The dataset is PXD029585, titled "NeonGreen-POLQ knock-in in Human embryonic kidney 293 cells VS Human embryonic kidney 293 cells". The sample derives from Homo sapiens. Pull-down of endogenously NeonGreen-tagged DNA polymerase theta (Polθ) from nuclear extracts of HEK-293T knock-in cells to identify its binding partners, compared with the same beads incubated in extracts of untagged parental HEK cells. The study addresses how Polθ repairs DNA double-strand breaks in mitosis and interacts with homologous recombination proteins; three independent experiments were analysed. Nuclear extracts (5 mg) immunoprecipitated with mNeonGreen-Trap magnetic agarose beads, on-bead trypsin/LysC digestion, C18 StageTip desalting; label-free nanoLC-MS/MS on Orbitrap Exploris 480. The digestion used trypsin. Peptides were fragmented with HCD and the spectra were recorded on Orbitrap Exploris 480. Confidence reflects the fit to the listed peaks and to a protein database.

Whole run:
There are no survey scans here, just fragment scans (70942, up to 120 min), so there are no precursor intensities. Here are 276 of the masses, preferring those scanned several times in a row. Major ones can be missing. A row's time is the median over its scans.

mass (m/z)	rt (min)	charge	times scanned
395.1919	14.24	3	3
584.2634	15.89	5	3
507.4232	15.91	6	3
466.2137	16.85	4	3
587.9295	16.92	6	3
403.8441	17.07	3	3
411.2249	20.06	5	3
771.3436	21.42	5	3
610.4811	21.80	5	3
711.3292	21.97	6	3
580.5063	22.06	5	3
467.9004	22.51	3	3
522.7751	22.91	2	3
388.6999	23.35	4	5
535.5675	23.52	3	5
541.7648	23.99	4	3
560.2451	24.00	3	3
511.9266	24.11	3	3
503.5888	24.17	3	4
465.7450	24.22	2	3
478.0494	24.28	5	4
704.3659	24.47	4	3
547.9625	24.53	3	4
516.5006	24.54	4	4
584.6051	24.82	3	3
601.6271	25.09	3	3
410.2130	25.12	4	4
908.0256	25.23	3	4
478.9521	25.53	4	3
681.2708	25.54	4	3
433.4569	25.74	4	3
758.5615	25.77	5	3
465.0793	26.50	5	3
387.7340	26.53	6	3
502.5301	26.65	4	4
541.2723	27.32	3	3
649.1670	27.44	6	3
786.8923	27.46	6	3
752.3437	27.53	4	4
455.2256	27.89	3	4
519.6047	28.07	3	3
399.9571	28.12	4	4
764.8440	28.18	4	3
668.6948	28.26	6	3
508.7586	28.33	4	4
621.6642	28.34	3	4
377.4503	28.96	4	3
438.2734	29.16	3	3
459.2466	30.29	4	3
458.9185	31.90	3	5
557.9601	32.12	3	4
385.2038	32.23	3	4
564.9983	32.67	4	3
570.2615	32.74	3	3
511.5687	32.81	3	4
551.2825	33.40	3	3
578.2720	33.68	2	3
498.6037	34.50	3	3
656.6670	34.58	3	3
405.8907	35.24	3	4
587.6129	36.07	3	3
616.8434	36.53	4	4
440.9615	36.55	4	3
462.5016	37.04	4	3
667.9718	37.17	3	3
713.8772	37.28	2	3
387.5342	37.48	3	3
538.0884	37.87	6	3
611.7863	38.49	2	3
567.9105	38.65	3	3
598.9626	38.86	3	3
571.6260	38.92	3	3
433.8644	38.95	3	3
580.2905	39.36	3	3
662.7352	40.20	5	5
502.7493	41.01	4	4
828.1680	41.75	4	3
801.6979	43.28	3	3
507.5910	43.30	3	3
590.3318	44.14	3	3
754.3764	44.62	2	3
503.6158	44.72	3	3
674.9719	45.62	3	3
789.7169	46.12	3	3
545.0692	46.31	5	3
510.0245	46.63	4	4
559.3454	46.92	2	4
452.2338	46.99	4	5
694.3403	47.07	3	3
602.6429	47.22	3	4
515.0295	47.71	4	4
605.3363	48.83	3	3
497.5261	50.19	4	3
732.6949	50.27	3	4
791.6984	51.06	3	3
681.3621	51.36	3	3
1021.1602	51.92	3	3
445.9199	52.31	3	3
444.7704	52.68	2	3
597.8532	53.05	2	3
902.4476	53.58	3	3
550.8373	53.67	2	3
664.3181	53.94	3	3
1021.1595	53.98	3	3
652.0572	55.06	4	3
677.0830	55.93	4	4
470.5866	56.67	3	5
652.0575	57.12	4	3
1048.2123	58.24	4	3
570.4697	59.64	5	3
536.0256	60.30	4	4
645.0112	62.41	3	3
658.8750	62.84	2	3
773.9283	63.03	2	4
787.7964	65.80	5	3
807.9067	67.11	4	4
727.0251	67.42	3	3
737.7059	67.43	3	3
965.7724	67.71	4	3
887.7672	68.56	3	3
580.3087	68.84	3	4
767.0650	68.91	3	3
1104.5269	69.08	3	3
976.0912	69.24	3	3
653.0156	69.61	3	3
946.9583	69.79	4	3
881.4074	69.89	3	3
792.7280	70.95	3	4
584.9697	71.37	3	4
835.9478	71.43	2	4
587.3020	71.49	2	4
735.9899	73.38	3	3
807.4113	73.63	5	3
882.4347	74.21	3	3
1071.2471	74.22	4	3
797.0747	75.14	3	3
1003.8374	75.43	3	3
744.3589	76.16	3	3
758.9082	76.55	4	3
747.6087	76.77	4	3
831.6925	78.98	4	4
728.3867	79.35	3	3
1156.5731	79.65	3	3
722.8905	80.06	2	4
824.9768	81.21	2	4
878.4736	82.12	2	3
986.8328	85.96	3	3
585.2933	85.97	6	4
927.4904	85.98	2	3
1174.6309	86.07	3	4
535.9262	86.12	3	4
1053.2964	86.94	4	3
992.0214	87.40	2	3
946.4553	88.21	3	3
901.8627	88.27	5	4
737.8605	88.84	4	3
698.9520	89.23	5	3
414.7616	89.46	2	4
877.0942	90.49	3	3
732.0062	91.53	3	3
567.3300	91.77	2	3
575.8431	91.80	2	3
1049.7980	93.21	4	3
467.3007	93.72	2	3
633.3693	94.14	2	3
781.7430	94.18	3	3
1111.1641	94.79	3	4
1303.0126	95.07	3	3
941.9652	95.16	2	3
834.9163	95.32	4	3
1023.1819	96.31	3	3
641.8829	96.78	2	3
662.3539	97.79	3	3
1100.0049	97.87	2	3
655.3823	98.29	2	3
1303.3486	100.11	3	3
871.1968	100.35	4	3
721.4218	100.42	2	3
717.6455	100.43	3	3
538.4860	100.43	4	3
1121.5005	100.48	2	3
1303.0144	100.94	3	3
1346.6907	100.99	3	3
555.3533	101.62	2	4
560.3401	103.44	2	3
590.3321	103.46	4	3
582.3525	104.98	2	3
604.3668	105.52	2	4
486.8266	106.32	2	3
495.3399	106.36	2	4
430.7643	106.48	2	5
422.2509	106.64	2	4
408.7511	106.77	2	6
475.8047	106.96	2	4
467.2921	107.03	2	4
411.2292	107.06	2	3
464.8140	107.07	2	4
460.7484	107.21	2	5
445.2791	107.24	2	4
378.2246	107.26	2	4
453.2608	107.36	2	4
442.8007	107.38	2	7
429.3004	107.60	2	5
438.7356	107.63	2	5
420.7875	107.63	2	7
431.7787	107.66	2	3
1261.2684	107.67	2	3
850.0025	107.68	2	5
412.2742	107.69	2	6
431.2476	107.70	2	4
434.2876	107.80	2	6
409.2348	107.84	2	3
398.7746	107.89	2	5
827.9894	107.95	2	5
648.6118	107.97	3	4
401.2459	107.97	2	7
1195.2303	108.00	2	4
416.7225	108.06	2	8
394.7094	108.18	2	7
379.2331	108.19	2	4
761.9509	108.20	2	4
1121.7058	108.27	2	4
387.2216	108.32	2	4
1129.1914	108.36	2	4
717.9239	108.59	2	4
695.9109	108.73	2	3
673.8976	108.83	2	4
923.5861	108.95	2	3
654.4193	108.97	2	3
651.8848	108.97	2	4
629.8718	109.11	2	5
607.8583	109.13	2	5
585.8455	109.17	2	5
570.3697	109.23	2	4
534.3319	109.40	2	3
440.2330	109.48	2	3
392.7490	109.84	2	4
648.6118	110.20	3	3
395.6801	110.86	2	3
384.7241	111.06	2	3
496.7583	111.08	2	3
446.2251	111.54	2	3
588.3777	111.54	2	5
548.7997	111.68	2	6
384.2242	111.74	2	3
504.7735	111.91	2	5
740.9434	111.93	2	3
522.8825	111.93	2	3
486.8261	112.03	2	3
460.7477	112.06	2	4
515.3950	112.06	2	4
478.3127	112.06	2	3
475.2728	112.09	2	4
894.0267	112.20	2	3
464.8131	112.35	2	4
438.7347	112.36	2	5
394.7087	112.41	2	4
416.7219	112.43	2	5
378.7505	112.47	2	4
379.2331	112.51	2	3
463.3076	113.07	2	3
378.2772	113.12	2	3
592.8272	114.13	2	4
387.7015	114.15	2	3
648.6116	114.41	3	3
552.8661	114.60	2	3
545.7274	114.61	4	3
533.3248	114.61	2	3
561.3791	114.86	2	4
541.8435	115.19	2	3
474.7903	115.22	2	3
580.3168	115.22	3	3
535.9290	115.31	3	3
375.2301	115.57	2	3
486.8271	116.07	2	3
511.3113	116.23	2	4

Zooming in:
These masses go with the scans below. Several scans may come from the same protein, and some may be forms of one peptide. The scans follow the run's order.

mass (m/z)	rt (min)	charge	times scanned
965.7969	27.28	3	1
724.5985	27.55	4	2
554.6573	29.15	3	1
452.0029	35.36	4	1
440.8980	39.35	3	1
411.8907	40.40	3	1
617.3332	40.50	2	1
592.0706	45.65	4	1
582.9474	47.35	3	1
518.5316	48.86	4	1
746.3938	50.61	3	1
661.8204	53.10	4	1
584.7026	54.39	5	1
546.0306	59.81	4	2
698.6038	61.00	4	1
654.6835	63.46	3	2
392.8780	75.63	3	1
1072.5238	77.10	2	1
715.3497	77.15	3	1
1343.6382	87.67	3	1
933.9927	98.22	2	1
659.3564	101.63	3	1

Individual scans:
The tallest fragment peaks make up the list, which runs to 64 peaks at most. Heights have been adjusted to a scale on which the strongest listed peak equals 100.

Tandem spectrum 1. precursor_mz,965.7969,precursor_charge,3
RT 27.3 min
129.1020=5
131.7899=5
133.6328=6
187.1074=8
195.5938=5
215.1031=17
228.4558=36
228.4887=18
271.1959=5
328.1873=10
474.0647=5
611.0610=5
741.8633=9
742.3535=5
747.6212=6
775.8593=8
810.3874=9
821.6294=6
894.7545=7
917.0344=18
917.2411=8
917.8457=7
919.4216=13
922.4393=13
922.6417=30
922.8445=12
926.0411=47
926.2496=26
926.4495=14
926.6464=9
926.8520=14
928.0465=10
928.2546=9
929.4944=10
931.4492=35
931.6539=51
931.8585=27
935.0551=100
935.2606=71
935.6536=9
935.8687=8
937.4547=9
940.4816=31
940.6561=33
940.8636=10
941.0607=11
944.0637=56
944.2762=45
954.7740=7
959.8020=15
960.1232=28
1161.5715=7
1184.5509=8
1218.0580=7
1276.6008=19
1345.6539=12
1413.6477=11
Labelled peaks: 960.1232 prec-NH3³⁺; 1276.6008 b12; 215.1031 b2; 959.8020 prec-H2O³⁺; 919.4216 b17²⁺; 1345.6539 y12; 1413.6477 b13; 328.1873 b3; 929.4944 y8; 810.3874 y14²⁺; 741.8633 y13²⁺; 187.1074 a2; 775.8593 b14²⁺; 1184.5509 y21²⁺; 1161.5715 b11; 1218.0580 b22²⁺; 129.1020 y1-H2O
Candidate sequences:
1. DVLLSSSSRTDDHHGTEEPKQDTNVK (high)
Protein: Zinc finger protein 281 (ZNF281, Q9Y2X9)

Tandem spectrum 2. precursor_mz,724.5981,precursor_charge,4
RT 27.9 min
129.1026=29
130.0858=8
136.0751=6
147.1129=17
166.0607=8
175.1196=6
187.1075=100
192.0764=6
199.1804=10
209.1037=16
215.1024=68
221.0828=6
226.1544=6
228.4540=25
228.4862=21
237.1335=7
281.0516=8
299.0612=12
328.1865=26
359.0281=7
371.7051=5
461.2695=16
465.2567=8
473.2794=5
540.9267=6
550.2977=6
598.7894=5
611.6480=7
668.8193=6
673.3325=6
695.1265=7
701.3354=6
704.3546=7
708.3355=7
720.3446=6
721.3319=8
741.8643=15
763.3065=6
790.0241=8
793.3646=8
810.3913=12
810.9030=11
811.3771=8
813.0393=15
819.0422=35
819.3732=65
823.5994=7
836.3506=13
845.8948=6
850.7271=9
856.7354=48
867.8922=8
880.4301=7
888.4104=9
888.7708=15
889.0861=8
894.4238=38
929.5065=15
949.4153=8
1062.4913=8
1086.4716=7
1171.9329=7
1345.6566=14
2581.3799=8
The same neutral mass as scan 1, in a different charge state. Recurring here: scan 1's b2, b3, y8, y12, y13²⁺ and y14²⁺.
Labelled peaks: 187.1075 a2; 215.1024 b2; 819.3732 y22³⁺ iso1; 856.7354 y23³⁺; 894.4238 y24³⁺; 819.0422 y22³⁺; 129.1026 y1-H2O; 328.1865 b3; 147.1129 y1; 461.2695 y4; 929.5065 y8; 741.8643 y13²⁺; 1345.6566 y12; 810.3913 y14²⁺; 790.0241 y21³⁺; 465.2567 y8²⁺; 130.0858 y1-NH3; 867.8922 y15²⁺; 704.3546 y6; 673.3325 y12²⁺; 845.8948 b16-H2O²⁺; 226.1544 int(PK); 720.3446 prec-NH3⁴⁺
Candidate sequences:
1. DVLLSSSSRTDDHHGTEEPKQDTNVK (high)
Protein: Zinc finger protein 281 (ZNF281, Q9Y2X9)

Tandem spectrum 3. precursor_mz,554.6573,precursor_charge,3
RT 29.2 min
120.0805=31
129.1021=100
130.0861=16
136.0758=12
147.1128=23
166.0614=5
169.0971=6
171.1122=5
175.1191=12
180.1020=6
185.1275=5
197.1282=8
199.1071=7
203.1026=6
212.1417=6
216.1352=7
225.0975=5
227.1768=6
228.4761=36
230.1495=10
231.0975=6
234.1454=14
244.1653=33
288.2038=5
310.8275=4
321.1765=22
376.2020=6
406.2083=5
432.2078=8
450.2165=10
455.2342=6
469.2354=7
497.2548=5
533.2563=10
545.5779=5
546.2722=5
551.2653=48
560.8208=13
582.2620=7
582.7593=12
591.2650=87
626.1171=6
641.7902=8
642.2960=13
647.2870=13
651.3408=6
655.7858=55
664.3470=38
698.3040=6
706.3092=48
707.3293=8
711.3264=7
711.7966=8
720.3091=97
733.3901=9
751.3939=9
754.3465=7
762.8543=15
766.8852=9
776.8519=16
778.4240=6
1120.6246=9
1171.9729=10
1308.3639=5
Labelled peaks: 129.1021 y1-H2O; 244.1653 y2; 147.1128 y1; 130.0861 y1-NH3; 560.8208 y11²⁺; 230.1495 b2; 1120.6246 y11; 199.1071 b4-NH3²⁺; 212.1417 b2-H2O
Candidate sequences:
1. KTPSKPPAQLSPSVPK (low)
Protein: DNA repair protein XRCC1 (XRCC1, P18887), if the peptide is right

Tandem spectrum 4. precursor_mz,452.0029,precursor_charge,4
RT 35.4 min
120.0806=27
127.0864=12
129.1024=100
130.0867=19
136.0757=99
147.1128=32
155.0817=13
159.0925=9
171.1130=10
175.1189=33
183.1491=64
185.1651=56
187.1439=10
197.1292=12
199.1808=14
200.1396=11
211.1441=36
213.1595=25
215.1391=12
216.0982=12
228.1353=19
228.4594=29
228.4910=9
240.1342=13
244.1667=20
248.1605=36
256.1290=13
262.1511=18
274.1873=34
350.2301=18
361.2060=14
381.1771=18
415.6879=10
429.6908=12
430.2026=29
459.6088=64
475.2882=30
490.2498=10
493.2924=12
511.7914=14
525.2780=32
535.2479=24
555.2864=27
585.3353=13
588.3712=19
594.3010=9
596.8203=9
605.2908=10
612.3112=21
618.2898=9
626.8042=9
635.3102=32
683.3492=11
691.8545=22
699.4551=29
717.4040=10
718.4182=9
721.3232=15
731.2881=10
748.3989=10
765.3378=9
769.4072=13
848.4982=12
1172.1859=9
Labelled peaks: 129.1024 y1-H2O; 185.1651 a2; 147.1128 y1; 635.3102 y12²⁺; 525.2780 y5; 213.1595 b2; 691.8545 y13²⁺; 612.3112 y6; 130.0867 y1-NH3; 490.2498 y9-H2O²⁺; 748.3989 y14²⁺; 626.8042 y12-NH3²⁺; 594.3010 y6-H2O
Candidate sequences:
1. VLPLIGSQEQKSPGSHK (high)
Protein: Isoform 3 of Kinesin-like protein KIF1B (KIF1B, O60333-3)

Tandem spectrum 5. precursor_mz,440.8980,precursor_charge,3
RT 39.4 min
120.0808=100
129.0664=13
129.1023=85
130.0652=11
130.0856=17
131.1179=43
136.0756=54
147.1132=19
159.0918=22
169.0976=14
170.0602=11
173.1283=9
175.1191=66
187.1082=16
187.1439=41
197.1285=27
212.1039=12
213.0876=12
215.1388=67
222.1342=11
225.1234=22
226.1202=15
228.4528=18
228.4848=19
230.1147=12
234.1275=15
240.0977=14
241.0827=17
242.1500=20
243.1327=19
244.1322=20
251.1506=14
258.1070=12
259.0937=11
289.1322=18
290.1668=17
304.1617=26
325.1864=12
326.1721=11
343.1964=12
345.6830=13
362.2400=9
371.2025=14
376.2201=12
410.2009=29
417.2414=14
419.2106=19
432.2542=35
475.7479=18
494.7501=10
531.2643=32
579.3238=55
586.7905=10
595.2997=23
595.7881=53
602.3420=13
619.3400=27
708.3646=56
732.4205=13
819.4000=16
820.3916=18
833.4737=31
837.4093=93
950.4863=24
Labelled peaks: 120.0808 imm F; 837.4093 y6; 215.1388 int(EI-CO); 175.1191 y1; 708.3646 y5; 579.3238 y4; 595.7881 y9-NH3²⁺; 432.2542 y3; 531.2643 y8-H2O²⁺; 410.2009 y6-H2O²⁺; 304.1617 y2; 950.4863 y7; 595.2997 b5-H2O; 225.1234 b2-NH3; 242.1500 b2; 243.1327 int(EI); 419.2106 y6²⁺; 475.7479 y7²⁺; 820.3916 y6-NH3; 290.1668 y4²⁺; 241.0827 int(EE-H2O); 819.4000 y6-H2O; 240.0977 int(QE-H2O); 345.6830 y5-H2O²⁺; 230.1147 int(QE-CO); 343.1964 a3; 258.1070 int(QE); 259.0937 int(EE)
Candidate sequences:
1. LQEIEEFKER (very high)
Protein: Protein PET100 homolog, mitochondrial (PET100, P0DJ07)
Apparently also in the isolation window: DKVQAGDVITIDKATGK, charge 4, m/z 440.50; its peaks: 147.1132 y1; 376.2201 y4; 619.3400 y6; 732.4205 y7; 833.4737 y8

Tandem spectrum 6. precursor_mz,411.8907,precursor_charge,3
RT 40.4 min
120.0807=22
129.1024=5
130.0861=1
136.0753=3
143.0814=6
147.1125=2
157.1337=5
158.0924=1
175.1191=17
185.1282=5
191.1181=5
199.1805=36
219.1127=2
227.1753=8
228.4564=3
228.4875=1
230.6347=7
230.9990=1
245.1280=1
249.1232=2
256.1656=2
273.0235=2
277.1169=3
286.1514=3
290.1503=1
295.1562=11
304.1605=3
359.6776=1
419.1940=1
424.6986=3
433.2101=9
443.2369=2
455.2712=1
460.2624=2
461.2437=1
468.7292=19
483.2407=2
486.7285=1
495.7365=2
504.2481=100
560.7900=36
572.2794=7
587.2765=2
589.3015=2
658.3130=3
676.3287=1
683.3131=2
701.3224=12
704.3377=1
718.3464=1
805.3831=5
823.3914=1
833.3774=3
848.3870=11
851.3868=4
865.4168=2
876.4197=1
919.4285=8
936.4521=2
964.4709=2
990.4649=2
Labelled peaks: 504.2481 y8²⁺; 199.1805 a2; 560.7900 y9²⁺; 120.0807 imm F; 468.7292 y7²⁺; 175.1191 y1; 701.3224 y5-NH3; 295.1562 y4²⁺; 848.3870 y6-NH3; 433.2101 y6²⁺; 919.4285 y7-NH3; 227.1753 b2; 572.2794 y4-NH3; 230.6347 y3²⁺; 143.0814 int(AA); 185.1282 int(LA); 191.1181 int(AF-CO); 157.1337 int(LA-CO); 424.6986 y6-NH3²⁺; 304.1605 y2; 286.1514 y2-H2O; 277.1169 int(FE); 219.1127 int(AF); 249.1232 int(FE-CO); 443.2369 y3-NH3; 990.4649 y8-NH3; 495.7365 y8-NH3²⁺; 460.2624 y3; 865.4168 y6; 256.1656 int(LAA); 589.3015 y4; 936.4521 y7; 718.3464 y5; 359.6776 y5²⁺; 290.1503 int(AAF); 158.0924 y1-NH3; 419.1940 int(AAFE)
Candidate sequences:
1. LLAAFEERER (very high)
Protein: Chromobox protein homolog 8 (CBX8, Q9HC52)

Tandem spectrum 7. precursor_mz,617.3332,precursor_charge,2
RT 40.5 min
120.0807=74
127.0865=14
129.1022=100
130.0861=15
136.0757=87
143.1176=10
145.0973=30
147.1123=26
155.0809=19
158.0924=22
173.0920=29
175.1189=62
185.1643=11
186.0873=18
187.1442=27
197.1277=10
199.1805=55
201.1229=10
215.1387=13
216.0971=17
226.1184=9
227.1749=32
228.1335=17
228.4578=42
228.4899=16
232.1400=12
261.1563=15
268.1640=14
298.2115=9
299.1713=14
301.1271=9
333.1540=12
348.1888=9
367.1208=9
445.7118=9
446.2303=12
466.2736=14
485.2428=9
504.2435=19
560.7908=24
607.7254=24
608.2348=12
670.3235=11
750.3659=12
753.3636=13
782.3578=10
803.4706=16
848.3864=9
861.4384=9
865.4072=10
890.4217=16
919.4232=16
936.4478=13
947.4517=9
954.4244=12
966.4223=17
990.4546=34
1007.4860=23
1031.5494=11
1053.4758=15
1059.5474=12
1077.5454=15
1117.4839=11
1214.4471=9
The same neutral mass as scan 6, in a different charge state and at about the same time. Shared peaks include that scan's b2, y1, y6, y7, y8²⁺ and y9²⁺.
Labelled peaks: 120.0807 imm F; 175.1189 y1; 199.1805 a2; 990.4546 y8-NH3; 227.1749 b2; 560.7908 y9²⁺; 1007.4860 y8; 158.0924 y1-NH3; 504.2435 y8²⁺; 919.4232 y7-NH3; 936.4478 y7; 1059.5474 b9; 1031.5494 a9; 865.4072 y6; 848.3864 y6-NH3; 298.2115 b3
Candidate sequences:
1. LLAAFEERER (very high)
Protein: Chromobox protein homolog 8 (CBX8, Q9HC52)
Apparently also in the isolation window: ATLNAFLYHM[+15.9949]GQHSNK, charge 3, m/z 616.63; its peaks: 147.1123 y1; 173.0920 b2; 261.1563 y2; 348.1888 y3; 485.2428 y4; 670.3235 y6; 954.4244 y8; 1117.4839 y9

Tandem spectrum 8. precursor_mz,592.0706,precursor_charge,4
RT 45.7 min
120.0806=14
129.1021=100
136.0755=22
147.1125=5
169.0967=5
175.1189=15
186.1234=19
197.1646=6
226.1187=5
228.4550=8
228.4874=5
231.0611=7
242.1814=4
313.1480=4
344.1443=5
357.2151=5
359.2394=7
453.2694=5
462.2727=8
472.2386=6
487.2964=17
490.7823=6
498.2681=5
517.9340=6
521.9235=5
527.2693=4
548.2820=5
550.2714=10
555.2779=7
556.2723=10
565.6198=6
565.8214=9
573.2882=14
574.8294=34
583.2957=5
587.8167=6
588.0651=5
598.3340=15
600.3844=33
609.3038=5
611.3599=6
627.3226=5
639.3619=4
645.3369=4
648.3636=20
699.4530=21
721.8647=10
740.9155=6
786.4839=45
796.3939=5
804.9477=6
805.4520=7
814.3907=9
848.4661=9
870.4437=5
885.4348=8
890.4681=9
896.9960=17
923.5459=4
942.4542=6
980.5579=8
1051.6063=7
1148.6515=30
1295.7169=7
Labelled peaks: 786.4839 y7; 574.8294 y11²⁺; 600.3844 y5; 1148.6515 y11; 699.4530 y6; 648.3636 y12²⁺; 186.1234 int(GK); 487.2964 y4; 896.9960 y18²⁺; 598.3340 y18³⁺; 175.1189 y1; 573.2882 b5; 120.0806 imm F; 556.2723 b17³⁺; 721.8647 b15²⁺; 814.3907 b8; 565.8214 y11-H2O²⁺; 848.4661 y17²⁺; 980.5579 y9; 462.2727 y8²⁺; 885.4348 b9; 805.4520 y16²⁺ iso1; 555.2779 b5-H2O; 359.2394 y3; 1051.6063 y10; 231.0611 int(DD); 1295.7169 y12; 740.9155 y14²⁺; 490.7823 y9²⁺; 587.8167 prec-NH3⁴⁺; 804.9477 y16²⁺; 942.4542 b10; 472.2386 b4; 169.0967 int(PA); 609.3038 b12²⁺; 588.0651 prec-NH3⁴⁺ iso1; 226.1187 int(PAG); 498.2681 int(PSGAGK); 453.2694 y8-H2O²⁺; 344.1443 int(LDD); 796.3939 b8-H2O; 357.2151 b3; 923.5459 y8; 313.1480 int(PSGA); 639.3619 y12-H2O²⁺; 527.2693 b16³⁺
Candidate sequences:
1. KLDDTPSGAGKFPAGHSVIQLAR (very high)
Protein: Chromobox protein homolog 8 (CBX8, Q9HC52)

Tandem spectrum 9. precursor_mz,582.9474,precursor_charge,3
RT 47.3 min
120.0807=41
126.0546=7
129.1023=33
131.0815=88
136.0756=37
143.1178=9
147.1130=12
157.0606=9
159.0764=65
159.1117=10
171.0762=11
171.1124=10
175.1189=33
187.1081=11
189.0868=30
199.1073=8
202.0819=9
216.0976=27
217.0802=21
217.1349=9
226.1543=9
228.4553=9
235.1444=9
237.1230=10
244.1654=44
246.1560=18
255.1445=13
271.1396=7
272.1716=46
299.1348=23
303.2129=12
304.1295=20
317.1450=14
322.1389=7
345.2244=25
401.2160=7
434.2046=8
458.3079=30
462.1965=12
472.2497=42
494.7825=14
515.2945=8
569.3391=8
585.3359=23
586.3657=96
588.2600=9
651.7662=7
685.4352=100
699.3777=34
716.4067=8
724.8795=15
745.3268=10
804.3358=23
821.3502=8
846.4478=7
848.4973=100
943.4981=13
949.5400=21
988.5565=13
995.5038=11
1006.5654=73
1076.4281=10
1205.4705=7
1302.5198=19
Labelled peaks: 272.1716 y2; 472.2497 y4; 120.0807 imm F; 699.3777 y6; 175.1189 y1; 189.0868 a2; 585.3359 y5; 804.3358 b7; 217.0802 b2; 943.4981 y8; 255.1445 y2-NH3; 401.2160 y3; 846.4478 y7
Candidate sequences:
1. SESQKEDPFNIAEPR (very high)
Protein: Zinc finger protein 281 (ZNF281, Q9Y2X9)

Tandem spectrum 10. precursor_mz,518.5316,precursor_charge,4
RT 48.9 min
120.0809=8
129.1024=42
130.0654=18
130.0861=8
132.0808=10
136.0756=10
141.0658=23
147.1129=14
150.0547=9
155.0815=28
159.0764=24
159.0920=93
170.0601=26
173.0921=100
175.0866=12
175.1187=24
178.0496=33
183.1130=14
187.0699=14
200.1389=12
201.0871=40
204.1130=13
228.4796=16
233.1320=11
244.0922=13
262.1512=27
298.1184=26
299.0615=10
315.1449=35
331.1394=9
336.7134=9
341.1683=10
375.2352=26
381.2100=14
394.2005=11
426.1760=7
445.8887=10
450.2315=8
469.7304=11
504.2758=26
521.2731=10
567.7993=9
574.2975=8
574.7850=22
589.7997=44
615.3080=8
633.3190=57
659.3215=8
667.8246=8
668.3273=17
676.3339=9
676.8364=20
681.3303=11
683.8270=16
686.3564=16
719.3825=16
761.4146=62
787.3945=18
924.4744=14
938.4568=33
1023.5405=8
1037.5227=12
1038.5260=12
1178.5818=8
Labelled peaks: 262.1512 y2; 504.2758 y18⁴⁺; 175.1187 y1; 719.3825 b13²⁺; 686.3564 y13²⁺; 521.2731 y5; 136.0756 imm Y; 450.2315 y4
Candidate sequences:
1. GIRIPYPGRSPQDLASTSR (high)
Protein: Chromobox protein homolog 8 (CBX8, Q9HC52)

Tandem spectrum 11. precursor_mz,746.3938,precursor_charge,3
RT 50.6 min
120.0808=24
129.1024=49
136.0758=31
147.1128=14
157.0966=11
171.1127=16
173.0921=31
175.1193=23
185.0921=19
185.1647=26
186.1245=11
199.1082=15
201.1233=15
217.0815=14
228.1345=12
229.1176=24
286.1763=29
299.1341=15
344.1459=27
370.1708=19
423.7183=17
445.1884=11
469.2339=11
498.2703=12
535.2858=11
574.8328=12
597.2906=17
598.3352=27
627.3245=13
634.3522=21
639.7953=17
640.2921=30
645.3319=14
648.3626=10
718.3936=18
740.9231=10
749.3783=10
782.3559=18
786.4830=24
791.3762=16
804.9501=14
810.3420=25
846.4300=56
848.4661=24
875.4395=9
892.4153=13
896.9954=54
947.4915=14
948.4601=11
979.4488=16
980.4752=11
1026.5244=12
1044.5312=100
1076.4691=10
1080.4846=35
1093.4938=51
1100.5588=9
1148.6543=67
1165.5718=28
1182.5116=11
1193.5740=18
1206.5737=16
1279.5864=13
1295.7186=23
Relative to scan 8, this peptide measures about 128.09 Da lighter. The peaks in common include that scan's y11, y11²⁺, y12, y12²⁺, y14²⁺, y16²⁺, y17²⁺ and y18²⁺. Shifted by that mass: that scan's b3 to 229.1176 (b2 here), b4 to 344.1459 (b3 here), b5 to 445.1884 (b4 here).
Labelled peaks: 1148.6543 y11; 896.9954 y18²⁺; 344.1459 b3; 120.0808 imm F; 848.4661 y17²⁺; 786.4830 y7; 229.1176 b2; 175.1193 y1; 1295.7186 y12; 370.1708 int(PSGAG); 201.1233 a2; 804.9501 y16²⁺; 574.8328 y11²⁺; 498.2703 int(PSGAGK); 445.1884 b4; 648.3626 y12²⁺; 740.9231 y14²⁺
Candidate sequences:
1. LDDTPSGAGKFPAGHSVIQLAR (high)
Protein: Chromobox protein homolog 8 (CBX8, Q9HC52)
Apparently also in the isolation window: YNRFSGGPSNLPTPDVTTGTR, charge 3, m/z 746.37; its peaks: 535.2858 y5; 634.3522 y6; 749.3783 y7; 782.3559 b7; 846.4300 y8; 1044.5312 y10; 1080.4846 b10; 1193.5740 b11

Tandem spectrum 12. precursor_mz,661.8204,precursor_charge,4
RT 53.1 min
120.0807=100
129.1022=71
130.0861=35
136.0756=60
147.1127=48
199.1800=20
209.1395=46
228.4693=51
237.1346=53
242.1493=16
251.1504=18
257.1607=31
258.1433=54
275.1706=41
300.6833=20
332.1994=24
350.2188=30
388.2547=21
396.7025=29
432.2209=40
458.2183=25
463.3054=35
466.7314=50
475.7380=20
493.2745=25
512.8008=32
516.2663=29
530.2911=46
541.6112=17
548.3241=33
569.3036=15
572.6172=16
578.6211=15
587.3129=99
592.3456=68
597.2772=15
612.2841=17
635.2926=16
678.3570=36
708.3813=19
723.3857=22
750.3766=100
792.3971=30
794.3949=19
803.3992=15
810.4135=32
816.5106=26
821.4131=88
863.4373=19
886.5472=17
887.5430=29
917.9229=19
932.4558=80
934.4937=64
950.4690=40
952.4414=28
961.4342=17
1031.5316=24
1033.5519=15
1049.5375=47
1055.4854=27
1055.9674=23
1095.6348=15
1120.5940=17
Labelled peaks: 120.0807 imm F; 129.1022 y1-H2O; 592.3456 y5; 258.1433 y2-NH3; 237.1346 b2; 147.1127 y1; 209.1395 a2; 275.1706 y2; 130.0861 y1-NH3; 463.3054 b4; 257.1607 y2-H2O; 350.2188 b3; 388.2547 y3; 300.6833 b5²⁺; 708.3813 b12²⁺; 794.3949 b14²⁺; 572.6172 b15³⁺
Candidate sequences:
1. HVLIHTGERPFQCS[-18.0106]QCSM[+15.9949]GFIQK (low)
2. HVLIHTGERPFQCSQCS[-18.0106]M[+15.9949]GFIQK (low)
Protein: Zinc finger protein 281 (ZNF281, Q9Y2X9), if the peptide is right

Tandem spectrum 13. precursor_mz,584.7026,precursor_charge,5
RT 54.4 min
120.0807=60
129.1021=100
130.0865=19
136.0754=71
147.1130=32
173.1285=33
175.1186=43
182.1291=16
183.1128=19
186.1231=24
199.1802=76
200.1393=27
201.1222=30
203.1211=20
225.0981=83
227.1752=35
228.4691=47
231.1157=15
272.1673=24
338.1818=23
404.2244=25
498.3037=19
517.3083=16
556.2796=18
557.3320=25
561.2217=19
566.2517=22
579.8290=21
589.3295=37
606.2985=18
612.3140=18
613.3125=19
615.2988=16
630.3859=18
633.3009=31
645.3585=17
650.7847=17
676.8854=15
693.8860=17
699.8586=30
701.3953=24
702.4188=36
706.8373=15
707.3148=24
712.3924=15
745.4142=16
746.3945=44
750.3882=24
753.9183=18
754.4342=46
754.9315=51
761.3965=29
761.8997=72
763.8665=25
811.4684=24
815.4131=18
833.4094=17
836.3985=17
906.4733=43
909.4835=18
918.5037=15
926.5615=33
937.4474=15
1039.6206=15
Labelled peaks: 129.1021 y1-H2O; 199.1802 a2; 136.0754 imm Y; 120.0807 imm F; 906.4733 y8; 227.1752 b2; 147.1130 y1; 699.8586 y13²⁺; 761.3965 b13²⁺; 750.3882 y14²⁺; 130.0865 y1-NH3; 606.2985 y11-NH3²⁺
Candidate sequences:
1. LILSLDKDTYEETGLQGHPSQFSGRK (low)
Protein: Ribonuclease P protein subunit p40 (RPP40, O75818), if the peptide is right

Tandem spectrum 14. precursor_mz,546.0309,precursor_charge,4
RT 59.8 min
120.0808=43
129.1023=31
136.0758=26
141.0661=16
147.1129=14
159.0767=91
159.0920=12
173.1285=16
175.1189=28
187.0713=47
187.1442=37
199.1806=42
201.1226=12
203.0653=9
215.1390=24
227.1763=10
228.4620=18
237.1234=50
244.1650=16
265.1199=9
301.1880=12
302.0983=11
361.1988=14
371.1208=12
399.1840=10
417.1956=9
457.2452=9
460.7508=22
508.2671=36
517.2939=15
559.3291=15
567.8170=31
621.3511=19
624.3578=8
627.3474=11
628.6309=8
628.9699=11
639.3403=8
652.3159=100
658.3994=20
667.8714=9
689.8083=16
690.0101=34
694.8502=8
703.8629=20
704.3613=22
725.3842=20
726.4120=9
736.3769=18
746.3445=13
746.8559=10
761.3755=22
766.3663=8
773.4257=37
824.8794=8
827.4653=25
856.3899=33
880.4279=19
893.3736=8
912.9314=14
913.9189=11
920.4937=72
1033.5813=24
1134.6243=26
Labelled peaks: 652.3159 y16³⁺; 120.0808 imm F; 199.1806 a2; 690.0101 y17³⁺; 129.1023 y1-H2O; 136.0758 imm Y; 704.3613 y11²⁺; 244.1650 y2; 147.1129 y1; 301.1880 y3; 627.3474 b6-H2O; 628.9699 y15³⁺ iso1; 227.1763 b2; 457.2452 b8-NH3²⁺; 824.8794 y13-NH3²⁺; 628.6309 y15³⁺
Candidate sequences:
1. LLAAFEEREREMELYGPK (high)
Protein: Chromobox protein homolog 8 (CBX8, Q9HC52)
Apparently also in the isolation window: DADSITLFDVQQKR, charge 3, m/z 545.95; its peaks: 175.1189 y1; 187.0713 b2; 302.0983 b3; 559.3291 y4; 658.3994 y5; 773.4257 y6; 920.4937 y7; 1033.5813 y8; 1134.6243 y9

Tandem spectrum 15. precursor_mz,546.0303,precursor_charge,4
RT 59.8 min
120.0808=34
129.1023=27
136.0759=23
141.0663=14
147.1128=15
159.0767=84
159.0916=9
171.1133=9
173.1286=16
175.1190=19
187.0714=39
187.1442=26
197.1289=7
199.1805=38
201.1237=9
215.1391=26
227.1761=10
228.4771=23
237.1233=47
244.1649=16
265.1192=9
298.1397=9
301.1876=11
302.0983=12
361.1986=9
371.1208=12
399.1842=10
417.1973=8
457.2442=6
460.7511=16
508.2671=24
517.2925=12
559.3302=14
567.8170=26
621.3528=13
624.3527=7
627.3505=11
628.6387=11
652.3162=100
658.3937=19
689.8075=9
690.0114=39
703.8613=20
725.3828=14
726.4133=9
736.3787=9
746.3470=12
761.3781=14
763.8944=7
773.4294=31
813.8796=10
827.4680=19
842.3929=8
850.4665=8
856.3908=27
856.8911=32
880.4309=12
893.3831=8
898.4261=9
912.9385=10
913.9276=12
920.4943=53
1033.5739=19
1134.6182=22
Same precursor as scan 14 and at about the same time. Shared peaks include scan 14's b2, y1, y2, y3, y15³⁺, y16³⁺ and y17³⁺.
Labelled peaks: 652.3162 y16³⁺; 690.0114 y17³⁺; 199.1805 a2; 120.0808 imm F; 129.1023 y1-H2O; 136.0759 imm Y; 244.1649 y2; 147.1128 y1; 627.3505 b6-H2O; 301.1876 y3; 628.6387 y15³⁺; 227.1761 b2; 898.4261 y14-NH3²⁺; 457.2442 b8-NH3²⁺
Candidate sequences:
1. LLAAFEEREREMELYGPK (high)
Protein: Chromobox protein homolog 8 (CBX8, Q9HC52)
Apparently also in the isolation window: DADSITLFDVQQKR, charge 3, m/z 545.95; its peaks: 175.1190 y1; 187.0714 b2; 302.0983 b3; 559.3302 y4; 773.4294 y6; 920.4943 y7; 1033.5739 y8

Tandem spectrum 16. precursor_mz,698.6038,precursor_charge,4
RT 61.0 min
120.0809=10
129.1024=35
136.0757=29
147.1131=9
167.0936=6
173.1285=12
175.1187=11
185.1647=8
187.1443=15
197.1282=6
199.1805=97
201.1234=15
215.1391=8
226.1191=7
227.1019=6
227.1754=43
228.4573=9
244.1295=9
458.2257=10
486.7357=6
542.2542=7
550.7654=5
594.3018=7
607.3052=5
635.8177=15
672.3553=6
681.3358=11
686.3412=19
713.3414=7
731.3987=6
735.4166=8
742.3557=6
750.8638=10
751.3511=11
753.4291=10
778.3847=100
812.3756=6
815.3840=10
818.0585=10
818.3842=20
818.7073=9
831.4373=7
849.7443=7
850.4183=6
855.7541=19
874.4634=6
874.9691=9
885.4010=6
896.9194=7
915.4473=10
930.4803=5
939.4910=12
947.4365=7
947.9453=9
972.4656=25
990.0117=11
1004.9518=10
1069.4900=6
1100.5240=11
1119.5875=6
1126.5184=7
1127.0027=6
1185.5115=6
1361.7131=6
Labelled peaks: 778.3847 y7; 199.1805 a2; 227.1754 b2; 136.0757 imm Y; 972.4656 y9; 686.3412 y13²⁺; 855.7541 y23³⁺; 635.8177 y12²⁺; 201.1234 int(LS); 173.1285 int(LS-CO); 751.3511 y20³⁺; 681.3358 y6; 1100.5240 y10; 175.1187 y1; 120.0809 imm F; 750.8638 y14²⁺; 1004.9518 y18²⁺; 815.3840 y15²⁺; 818.0585 y22³⁺; 915.4473 y8; 458.2257 y8²⁺; 947.9453 y17²⁺ iso1; 244.1295 int(DK); 542.2542 y10-NH3²⁺; 896.9194 y16²⁺; 594.3018 y5; 947.4365 y17²⁺; 1126.5184 y20²⁺; 486.7357 y9²⁺; 742.3557 y14-NH3²⁺; 550.7654 y10²⁺; 607.3052 y11²⁺; 930.4803 b17-NH3²⁺
Candidate sequences:
1. LILSLDKDTYEETGLQGHPSQFSGR (very high)
Protein: Ribonuclease P protein subunit p40 (RPP40, O75818)

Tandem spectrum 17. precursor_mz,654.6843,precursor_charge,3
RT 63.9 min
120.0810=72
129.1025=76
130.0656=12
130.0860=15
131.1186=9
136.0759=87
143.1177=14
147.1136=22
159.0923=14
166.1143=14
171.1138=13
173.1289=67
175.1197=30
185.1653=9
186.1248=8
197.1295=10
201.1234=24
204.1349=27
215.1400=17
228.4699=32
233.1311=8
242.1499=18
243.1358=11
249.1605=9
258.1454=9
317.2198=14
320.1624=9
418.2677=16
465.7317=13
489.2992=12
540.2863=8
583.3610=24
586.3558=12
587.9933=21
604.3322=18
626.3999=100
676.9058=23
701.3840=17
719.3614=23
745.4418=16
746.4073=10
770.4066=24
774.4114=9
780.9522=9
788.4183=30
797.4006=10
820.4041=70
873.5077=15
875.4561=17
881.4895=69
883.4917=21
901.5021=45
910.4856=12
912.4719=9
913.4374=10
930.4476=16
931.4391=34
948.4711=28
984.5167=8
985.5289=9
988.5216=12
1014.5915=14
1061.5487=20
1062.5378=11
Labelled peaks: 901.5021 b9; 931.4391 y8-NH3; 175.1197 y1; 948.4711 y8; 883.4917 b9-H2O; 1061.5487 y9; 701.3840 b7; 930.4476 y8-H2O; 873.5077 a9; 1014.5915 b10; 465.7317 y8-H2O²⁺
Candidate sequences:
1. KVIGSSELSIDESETVIR (low)
2. KVIGSSESLIDESETVIR (very low)
Protein: Testis anion transporter 1 (SLC26A8, Q96RN1), if the peptide is right

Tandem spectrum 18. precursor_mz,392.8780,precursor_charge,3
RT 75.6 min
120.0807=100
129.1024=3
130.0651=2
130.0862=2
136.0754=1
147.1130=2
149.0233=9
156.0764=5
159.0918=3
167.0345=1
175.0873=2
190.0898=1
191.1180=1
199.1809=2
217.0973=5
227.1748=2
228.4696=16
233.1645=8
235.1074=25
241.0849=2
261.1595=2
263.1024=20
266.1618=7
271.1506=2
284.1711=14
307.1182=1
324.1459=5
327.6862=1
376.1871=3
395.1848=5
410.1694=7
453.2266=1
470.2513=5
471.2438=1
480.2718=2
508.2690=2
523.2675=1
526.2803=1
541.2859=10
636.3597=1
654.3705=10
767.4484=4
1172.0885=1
Labelled peaks: 120.0807 imm F; 235.1074 a2; 263.1024 b2; 284.1711 y2; 541.2859 y4; 654.3705 y5; 233.1645 int(FL-CO); 410.1694 b3; 266.1618 y2-H2O; 324.1459 int(WH); 470.2513 y3; 395.1848 int(AWH); 767.4484 y6; 376.1871 int(DFL); 129.1024 y1-H2O; 159.0918 imm W; 147.1130 y1; 199.1809 int(LL-CO); 261.1595 int(FL); 508.2690 int(LAWH); 227.1748 int(LL); 271.1506 y4²⁺; 130.0862 y1-NH3; 327.6862 y5²⁺; 453.2266 y3-NH3
Candidate sequences:
1. FDFLLAWHK (very high)
Protein: Ribonuclease P protein subunit p40 (RPP40, O75818)

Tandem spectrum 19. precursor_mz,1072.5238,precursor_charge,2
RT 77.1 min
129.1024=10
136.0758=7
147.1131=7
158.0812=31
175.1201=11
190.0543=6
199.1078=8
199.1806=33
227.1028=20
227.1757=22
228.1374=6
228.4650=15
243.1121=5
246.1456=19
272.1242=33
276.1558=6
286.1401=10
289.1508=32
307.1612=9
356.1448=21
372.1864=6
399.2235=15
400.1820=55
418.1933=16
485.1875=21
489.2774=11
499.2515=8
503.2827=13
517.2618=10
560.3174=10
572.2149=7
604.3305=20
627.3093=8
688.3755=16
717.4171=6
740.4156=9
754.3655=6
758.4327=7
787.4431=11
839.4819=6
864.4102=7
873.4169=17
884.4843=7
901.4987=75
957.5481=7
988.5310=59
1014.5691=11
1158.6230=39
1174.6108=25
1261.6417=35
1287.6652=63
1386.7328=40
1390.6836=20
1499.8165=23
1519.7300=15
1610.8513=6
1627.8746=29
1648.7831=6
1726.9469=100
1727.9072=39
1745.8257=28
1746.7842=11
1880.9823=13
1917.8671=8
Labelled peaks: 901.4987 y8; 988.5310 y9; 1261.6417 y11; 199.1806 a2; 272.1242 int(SPS); 1745.8257 y15; 1174.6108 y10; 227.1757 b2; 485.1875 int(PEEE); 356.1448 int(PEE); 1390.6836 y12; 604.3305 y5; 873.4169 y15²⁺; 1519.7300 y13; 399.2235 b4; 503.2827 y4; 129.1024 y1-H2O; 286.1401 int(LGD); 1917.8671 y17; 147.1131 y1; 864.4102 y15-H2O²⁺; 717.4171 y6; 754.3655 b7; 276.1558 y2; 1648.7831 y14
Candidate sequences:
1. ILGDPEEESWSPSLTNLEK (very high)
Protein: Chromobox protein homolog 8 (CBX8, Q9HC52)

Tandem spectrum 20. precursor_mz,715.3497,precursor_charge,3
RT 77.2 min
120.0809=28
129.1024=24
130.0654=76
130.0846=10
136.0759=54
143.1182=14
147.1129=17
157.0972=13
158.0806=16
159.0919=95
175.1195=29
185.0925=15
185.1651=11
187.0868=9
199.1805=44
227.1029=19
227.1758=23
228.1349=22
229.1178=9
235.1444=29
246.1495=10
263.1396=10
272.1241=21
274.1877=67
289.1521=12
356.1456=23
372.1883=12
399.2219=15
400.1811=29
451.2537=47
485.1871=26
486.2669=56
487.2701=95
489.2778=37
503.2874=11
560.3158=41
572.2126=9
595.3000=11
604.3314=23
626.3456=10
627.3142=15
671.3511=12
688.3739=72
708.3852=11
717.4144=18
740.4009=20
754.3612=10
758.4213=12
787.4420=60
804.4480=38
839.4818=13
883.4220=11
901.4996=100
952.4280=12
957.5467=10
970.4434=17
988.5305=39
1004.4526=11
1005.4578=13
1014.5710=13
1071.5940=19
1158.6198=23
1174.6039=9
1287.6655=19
The same neutral mass as scan 19, in a different charge state and at about the same time. Recurring here: that scan's b7, y1, y4, y5, y6, y8, y9 and y10.
Labelled peaks: 901.4996 y8; 159.0919 imm W; 451.2537 y8²⁺; 199.1805 a2; 988.5305 y9; 804.4480 y7; 485.1871 int(PEEE); 129.1024 y1-H2O; 604.3314 y5; 356.1456 int(PEE); 227.1758 b2; 272.1241 int(SPS); 717.4144 y6; 147.1129 y1; 970.4434 b9; 399.2219 b4; 952.4280 b9-H2O; 503.2874 y4; 130.0846 y1-NH3; 754.3612 b7; 1174.6039 y10
Candidate sequences:
1. ILGDPEEESWSPSLTNLEK (very high)
Protein: Chromobox protein homolog 8 (CBX8, Q9HC52)

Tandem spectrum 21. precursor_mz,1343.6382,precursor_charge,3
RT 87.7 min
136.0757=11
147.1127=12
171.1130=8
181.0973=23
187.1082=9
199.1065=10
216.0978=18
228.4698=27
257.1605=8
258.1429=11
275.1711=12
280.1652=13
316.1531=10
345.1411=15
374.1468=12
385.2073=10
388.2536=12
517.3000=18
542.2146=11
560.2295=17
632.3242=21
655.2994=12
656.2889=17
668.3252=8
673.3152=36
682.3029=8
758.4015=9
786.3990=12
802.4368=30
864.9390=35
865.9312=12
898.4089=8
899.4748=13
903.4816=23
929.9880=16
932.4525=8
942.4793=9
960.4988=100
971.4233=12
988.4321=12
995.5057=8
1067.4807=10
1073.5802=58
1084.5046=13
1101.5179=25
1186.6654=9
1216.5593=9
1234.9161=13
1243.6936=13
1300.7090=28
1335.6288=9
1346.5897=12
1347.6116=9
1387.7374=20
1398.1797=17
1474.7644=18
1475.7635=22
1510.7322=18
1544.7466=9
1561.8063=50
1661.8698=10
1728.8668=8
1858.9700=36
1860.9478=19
Labelled peaks: 960.4988 y9; 1073.5802 y10; 1561.8063 y16; 673.3152 b6; 1858.9700 y19; 802.4368 y7; 1300.7090 y13; 1101.5179 b10; 903.4816 y8; 181.0973 int(PT-H2O); 1475.7635 y15 iso1; 632.3242 y5; 1387.7374 y14; 517.3000 y4; 1474.7644 y15; 216.0978 b2; 656.2889 b6-NH3; 560.2295 b5; 929.9880 y19²⁺; 345.1411 b3; 1243.6936 y12; 147.1127 y1; 374.1468 int(NMQ); 1346.5897 b12; 275.1711 y2; 655.2994 b6-H2O; 988.4321 b9; 388.2536 y3; 542.2146 b5-H2O; 136.0757 imm Y; 258.1429 y2-NH3; 199.1065 int(PT); 385.2073 int(PTVS); 187.1082 int(SV); 942.4793 y9-H2O; 1186.6654 y11; 995.5057 y20²⁺; 171.1130 int(GI); 257.1605 y2-H2O
Candidate sequences:
1. TNESQISNNINMQSYSVEMPTVSSSGGIIGTGIDELQK (very high)
Protein: Zinc finger protein 281 (ZNF281, Q9Y2X9)

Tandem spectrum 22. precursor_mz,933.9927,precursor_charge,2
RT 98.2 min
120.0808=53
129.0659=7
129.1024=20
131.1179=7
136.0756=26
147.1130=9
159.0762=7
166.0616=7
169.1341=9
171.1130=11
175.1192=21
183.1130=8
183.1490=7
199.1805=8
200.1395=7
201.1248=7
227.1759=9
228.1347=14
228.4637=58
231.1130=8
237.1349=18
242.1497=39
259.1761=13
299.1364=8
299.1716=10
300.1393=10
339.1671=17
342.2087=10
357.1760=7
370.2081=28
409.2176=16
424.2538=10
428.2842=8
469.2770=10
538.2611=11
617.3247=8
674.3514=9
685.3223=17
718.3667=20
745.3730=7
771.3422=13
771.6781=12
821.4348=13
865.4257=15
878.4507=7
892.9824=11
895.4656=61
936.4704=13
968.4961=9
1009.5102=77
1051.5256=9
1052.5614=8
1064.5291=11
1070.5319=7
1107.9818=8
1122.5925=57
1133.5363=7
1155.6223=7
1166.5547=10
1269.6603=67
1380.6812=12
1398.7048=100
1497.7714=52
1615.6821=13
Labelled peaks: 1398.7048 y11; 1009.5102 y8; 1269.6603 y10; 895.4656 y7; 1122.5925 y9; 120.0808 imm F; 1497.7714 y12; 242.1497 b3; 370.2081 b4; 175.1192 y1; 339.1671 int(QVE-H2O); 409.2176 y3; 228.1347 int(QV); 1380.6812 y11-H2O; 538.2611 y4; 171.1130 int(GL); 299.1716 int(GLQ); 469.2770 b5; 129.0659 b2; 357.1760 int(QVE); 200.1395 int(QV-CO)
Candidate sequences:
1. AGLQVEFINPIFEFSR (very high)
Protein: Oxysterols receptor LXR-alpha (NR1H3, Q13133) (or a close relative)

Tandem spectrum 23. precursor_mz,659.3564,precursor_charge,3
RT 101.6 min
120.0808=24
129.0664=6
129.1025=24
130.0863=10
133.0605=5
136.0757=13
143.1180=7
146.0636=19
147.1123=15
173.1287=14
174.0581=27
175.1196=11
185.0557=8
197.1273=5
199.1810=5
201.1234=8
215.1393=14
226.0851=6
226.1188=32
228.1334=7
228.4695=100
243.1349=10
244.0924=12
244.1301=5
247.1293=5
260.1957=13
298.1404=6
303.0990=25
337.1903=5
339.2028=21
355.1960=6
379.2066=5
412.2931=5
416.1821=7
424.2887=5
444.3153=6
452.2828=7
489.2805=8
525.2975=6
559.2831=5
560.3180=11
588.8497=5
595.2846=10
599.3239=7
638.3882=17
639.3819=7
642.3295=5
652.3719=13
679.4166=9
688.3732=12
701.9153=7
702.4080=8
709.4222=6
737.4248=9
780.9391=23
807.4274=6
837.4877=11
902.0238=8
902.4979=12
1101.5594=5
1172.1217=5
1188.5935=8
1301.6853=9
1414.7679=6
Labelled peaks: 174.0581 b1; 303.0990 b2; 129.1025 y1-H2O; 120.0808 imm F; 780.9391 y15²⁺; 146.0636 a1; 147.1123 y1; 260.1957 y2; 652.3719 y12²⁺; 837.4877 y16²⁺; 130.0863 y1-NH3; 737.4248 y14²⁺; 228.1334 int(AVG); 416.1821 b3; 701.9153 y13²⁺; 444.3153 y4
Candidate sequences:
1. [+42.0106]-MELSAVGERVFAAEALLK (very high)
Protein: Chromobox protein homolog 8 (CBX8, Q9HC52)

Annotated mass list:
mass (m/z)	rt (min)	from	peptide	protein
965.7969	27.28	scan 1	DVLLSSSSRTDDHHGTEEPKQDTNVK	ZNF281
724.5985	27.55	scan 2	DVLLSSSSRTDDHHGTEEPKQDTNVK	ZNF281
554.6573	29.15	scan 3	KTPSKPPAQLSPSVPK (uncertain)	XRCC1, if the peptide is right
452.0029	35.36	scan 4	VLPLIGSQEQKSPGSHK	KIF1B
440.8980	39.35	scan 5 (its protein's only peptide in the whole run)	LQEIEEFKER	PET100 (rests on one peptide)
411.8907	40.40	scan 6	LLAAFEERER	CBX8
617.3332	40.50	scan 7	LLAAFEERER	CBX8
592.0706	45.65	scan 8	KLDDTPSGAGKFPAGHSVIQLAR	CBX8
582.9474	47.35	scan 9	SESQKEDPFNIAEPR	ZNF281
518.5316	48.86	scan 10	GIRIPYPGRSPQDLASTSR	CBX8
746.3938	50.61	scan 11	LDDTPSGAGKFPAGHSVIQLAR	CBX8
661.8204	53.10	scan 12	HVLIHTGERPFQCS[-18.0106]QCSM[+15.9949]GFIQK (only a guess)	ZNF281, if the peptide is right
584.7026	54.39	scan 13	LILSLDKDTYEETGLQGHPSQFSGRK (uncertain)	RPP40, if the peptide is right
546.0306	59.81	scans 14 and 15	LLAAFEEREREMELYGPK	CBX8
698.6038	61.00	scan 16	LILSLDKDTYEETGLQGHPSQFSGR	RPP40
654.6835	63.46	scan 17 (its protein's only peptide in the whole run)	KVIGSSELSIDESETVIR (uncertain)	SLC26A8, if the peptide is right (rests on one peptide)
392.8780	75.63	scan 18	FDFLLAWHK	RPP40
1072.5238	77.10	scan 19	ILGDPEEESWSPSLTNLEK	CBX8
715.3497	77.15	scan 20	ILGDPEEESWSPSLTNLEK	CBX8
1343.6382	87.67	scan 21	TNESQISNNINMQSYSVEMPTVSSSGGIIGTGIDELQK	ZNF281
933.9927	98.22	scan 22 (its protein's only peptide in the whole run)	AGLQVEFINPIFEFSR	NR1H3 (or a close relative) (rests on one peptide)
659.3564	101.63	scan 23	[+42.0106]-MELSAVGERVFAAEALLK	CBX8

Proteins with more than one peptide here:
- Scans 1, 2, 9 and 21: 3 peptides of Zinc finger protein 281 (ZNF281, Q9Y2X9). These scans cover residues 194-219, 423-460 and 618-632 of its 895 residues. Scan 12 may belong here too.
- Scans 6, 7, 8, 10, 11, 14, 15, 19, 20 and 23: 7 peptides of Chromobox protein homolog 8 (CBX8, Q9HC52). These scans cover residues 1-18, 53-70, 101-119, 230-252 and 342-360 of its 389 residues.
- Scans 16 and 18: 2 peptides of Ribonuclease P protein subunit p40 (RPP40, O75818). These scans cover residues 115-139 and 177-185 of its 363 residues. Scan 13 may belong here too.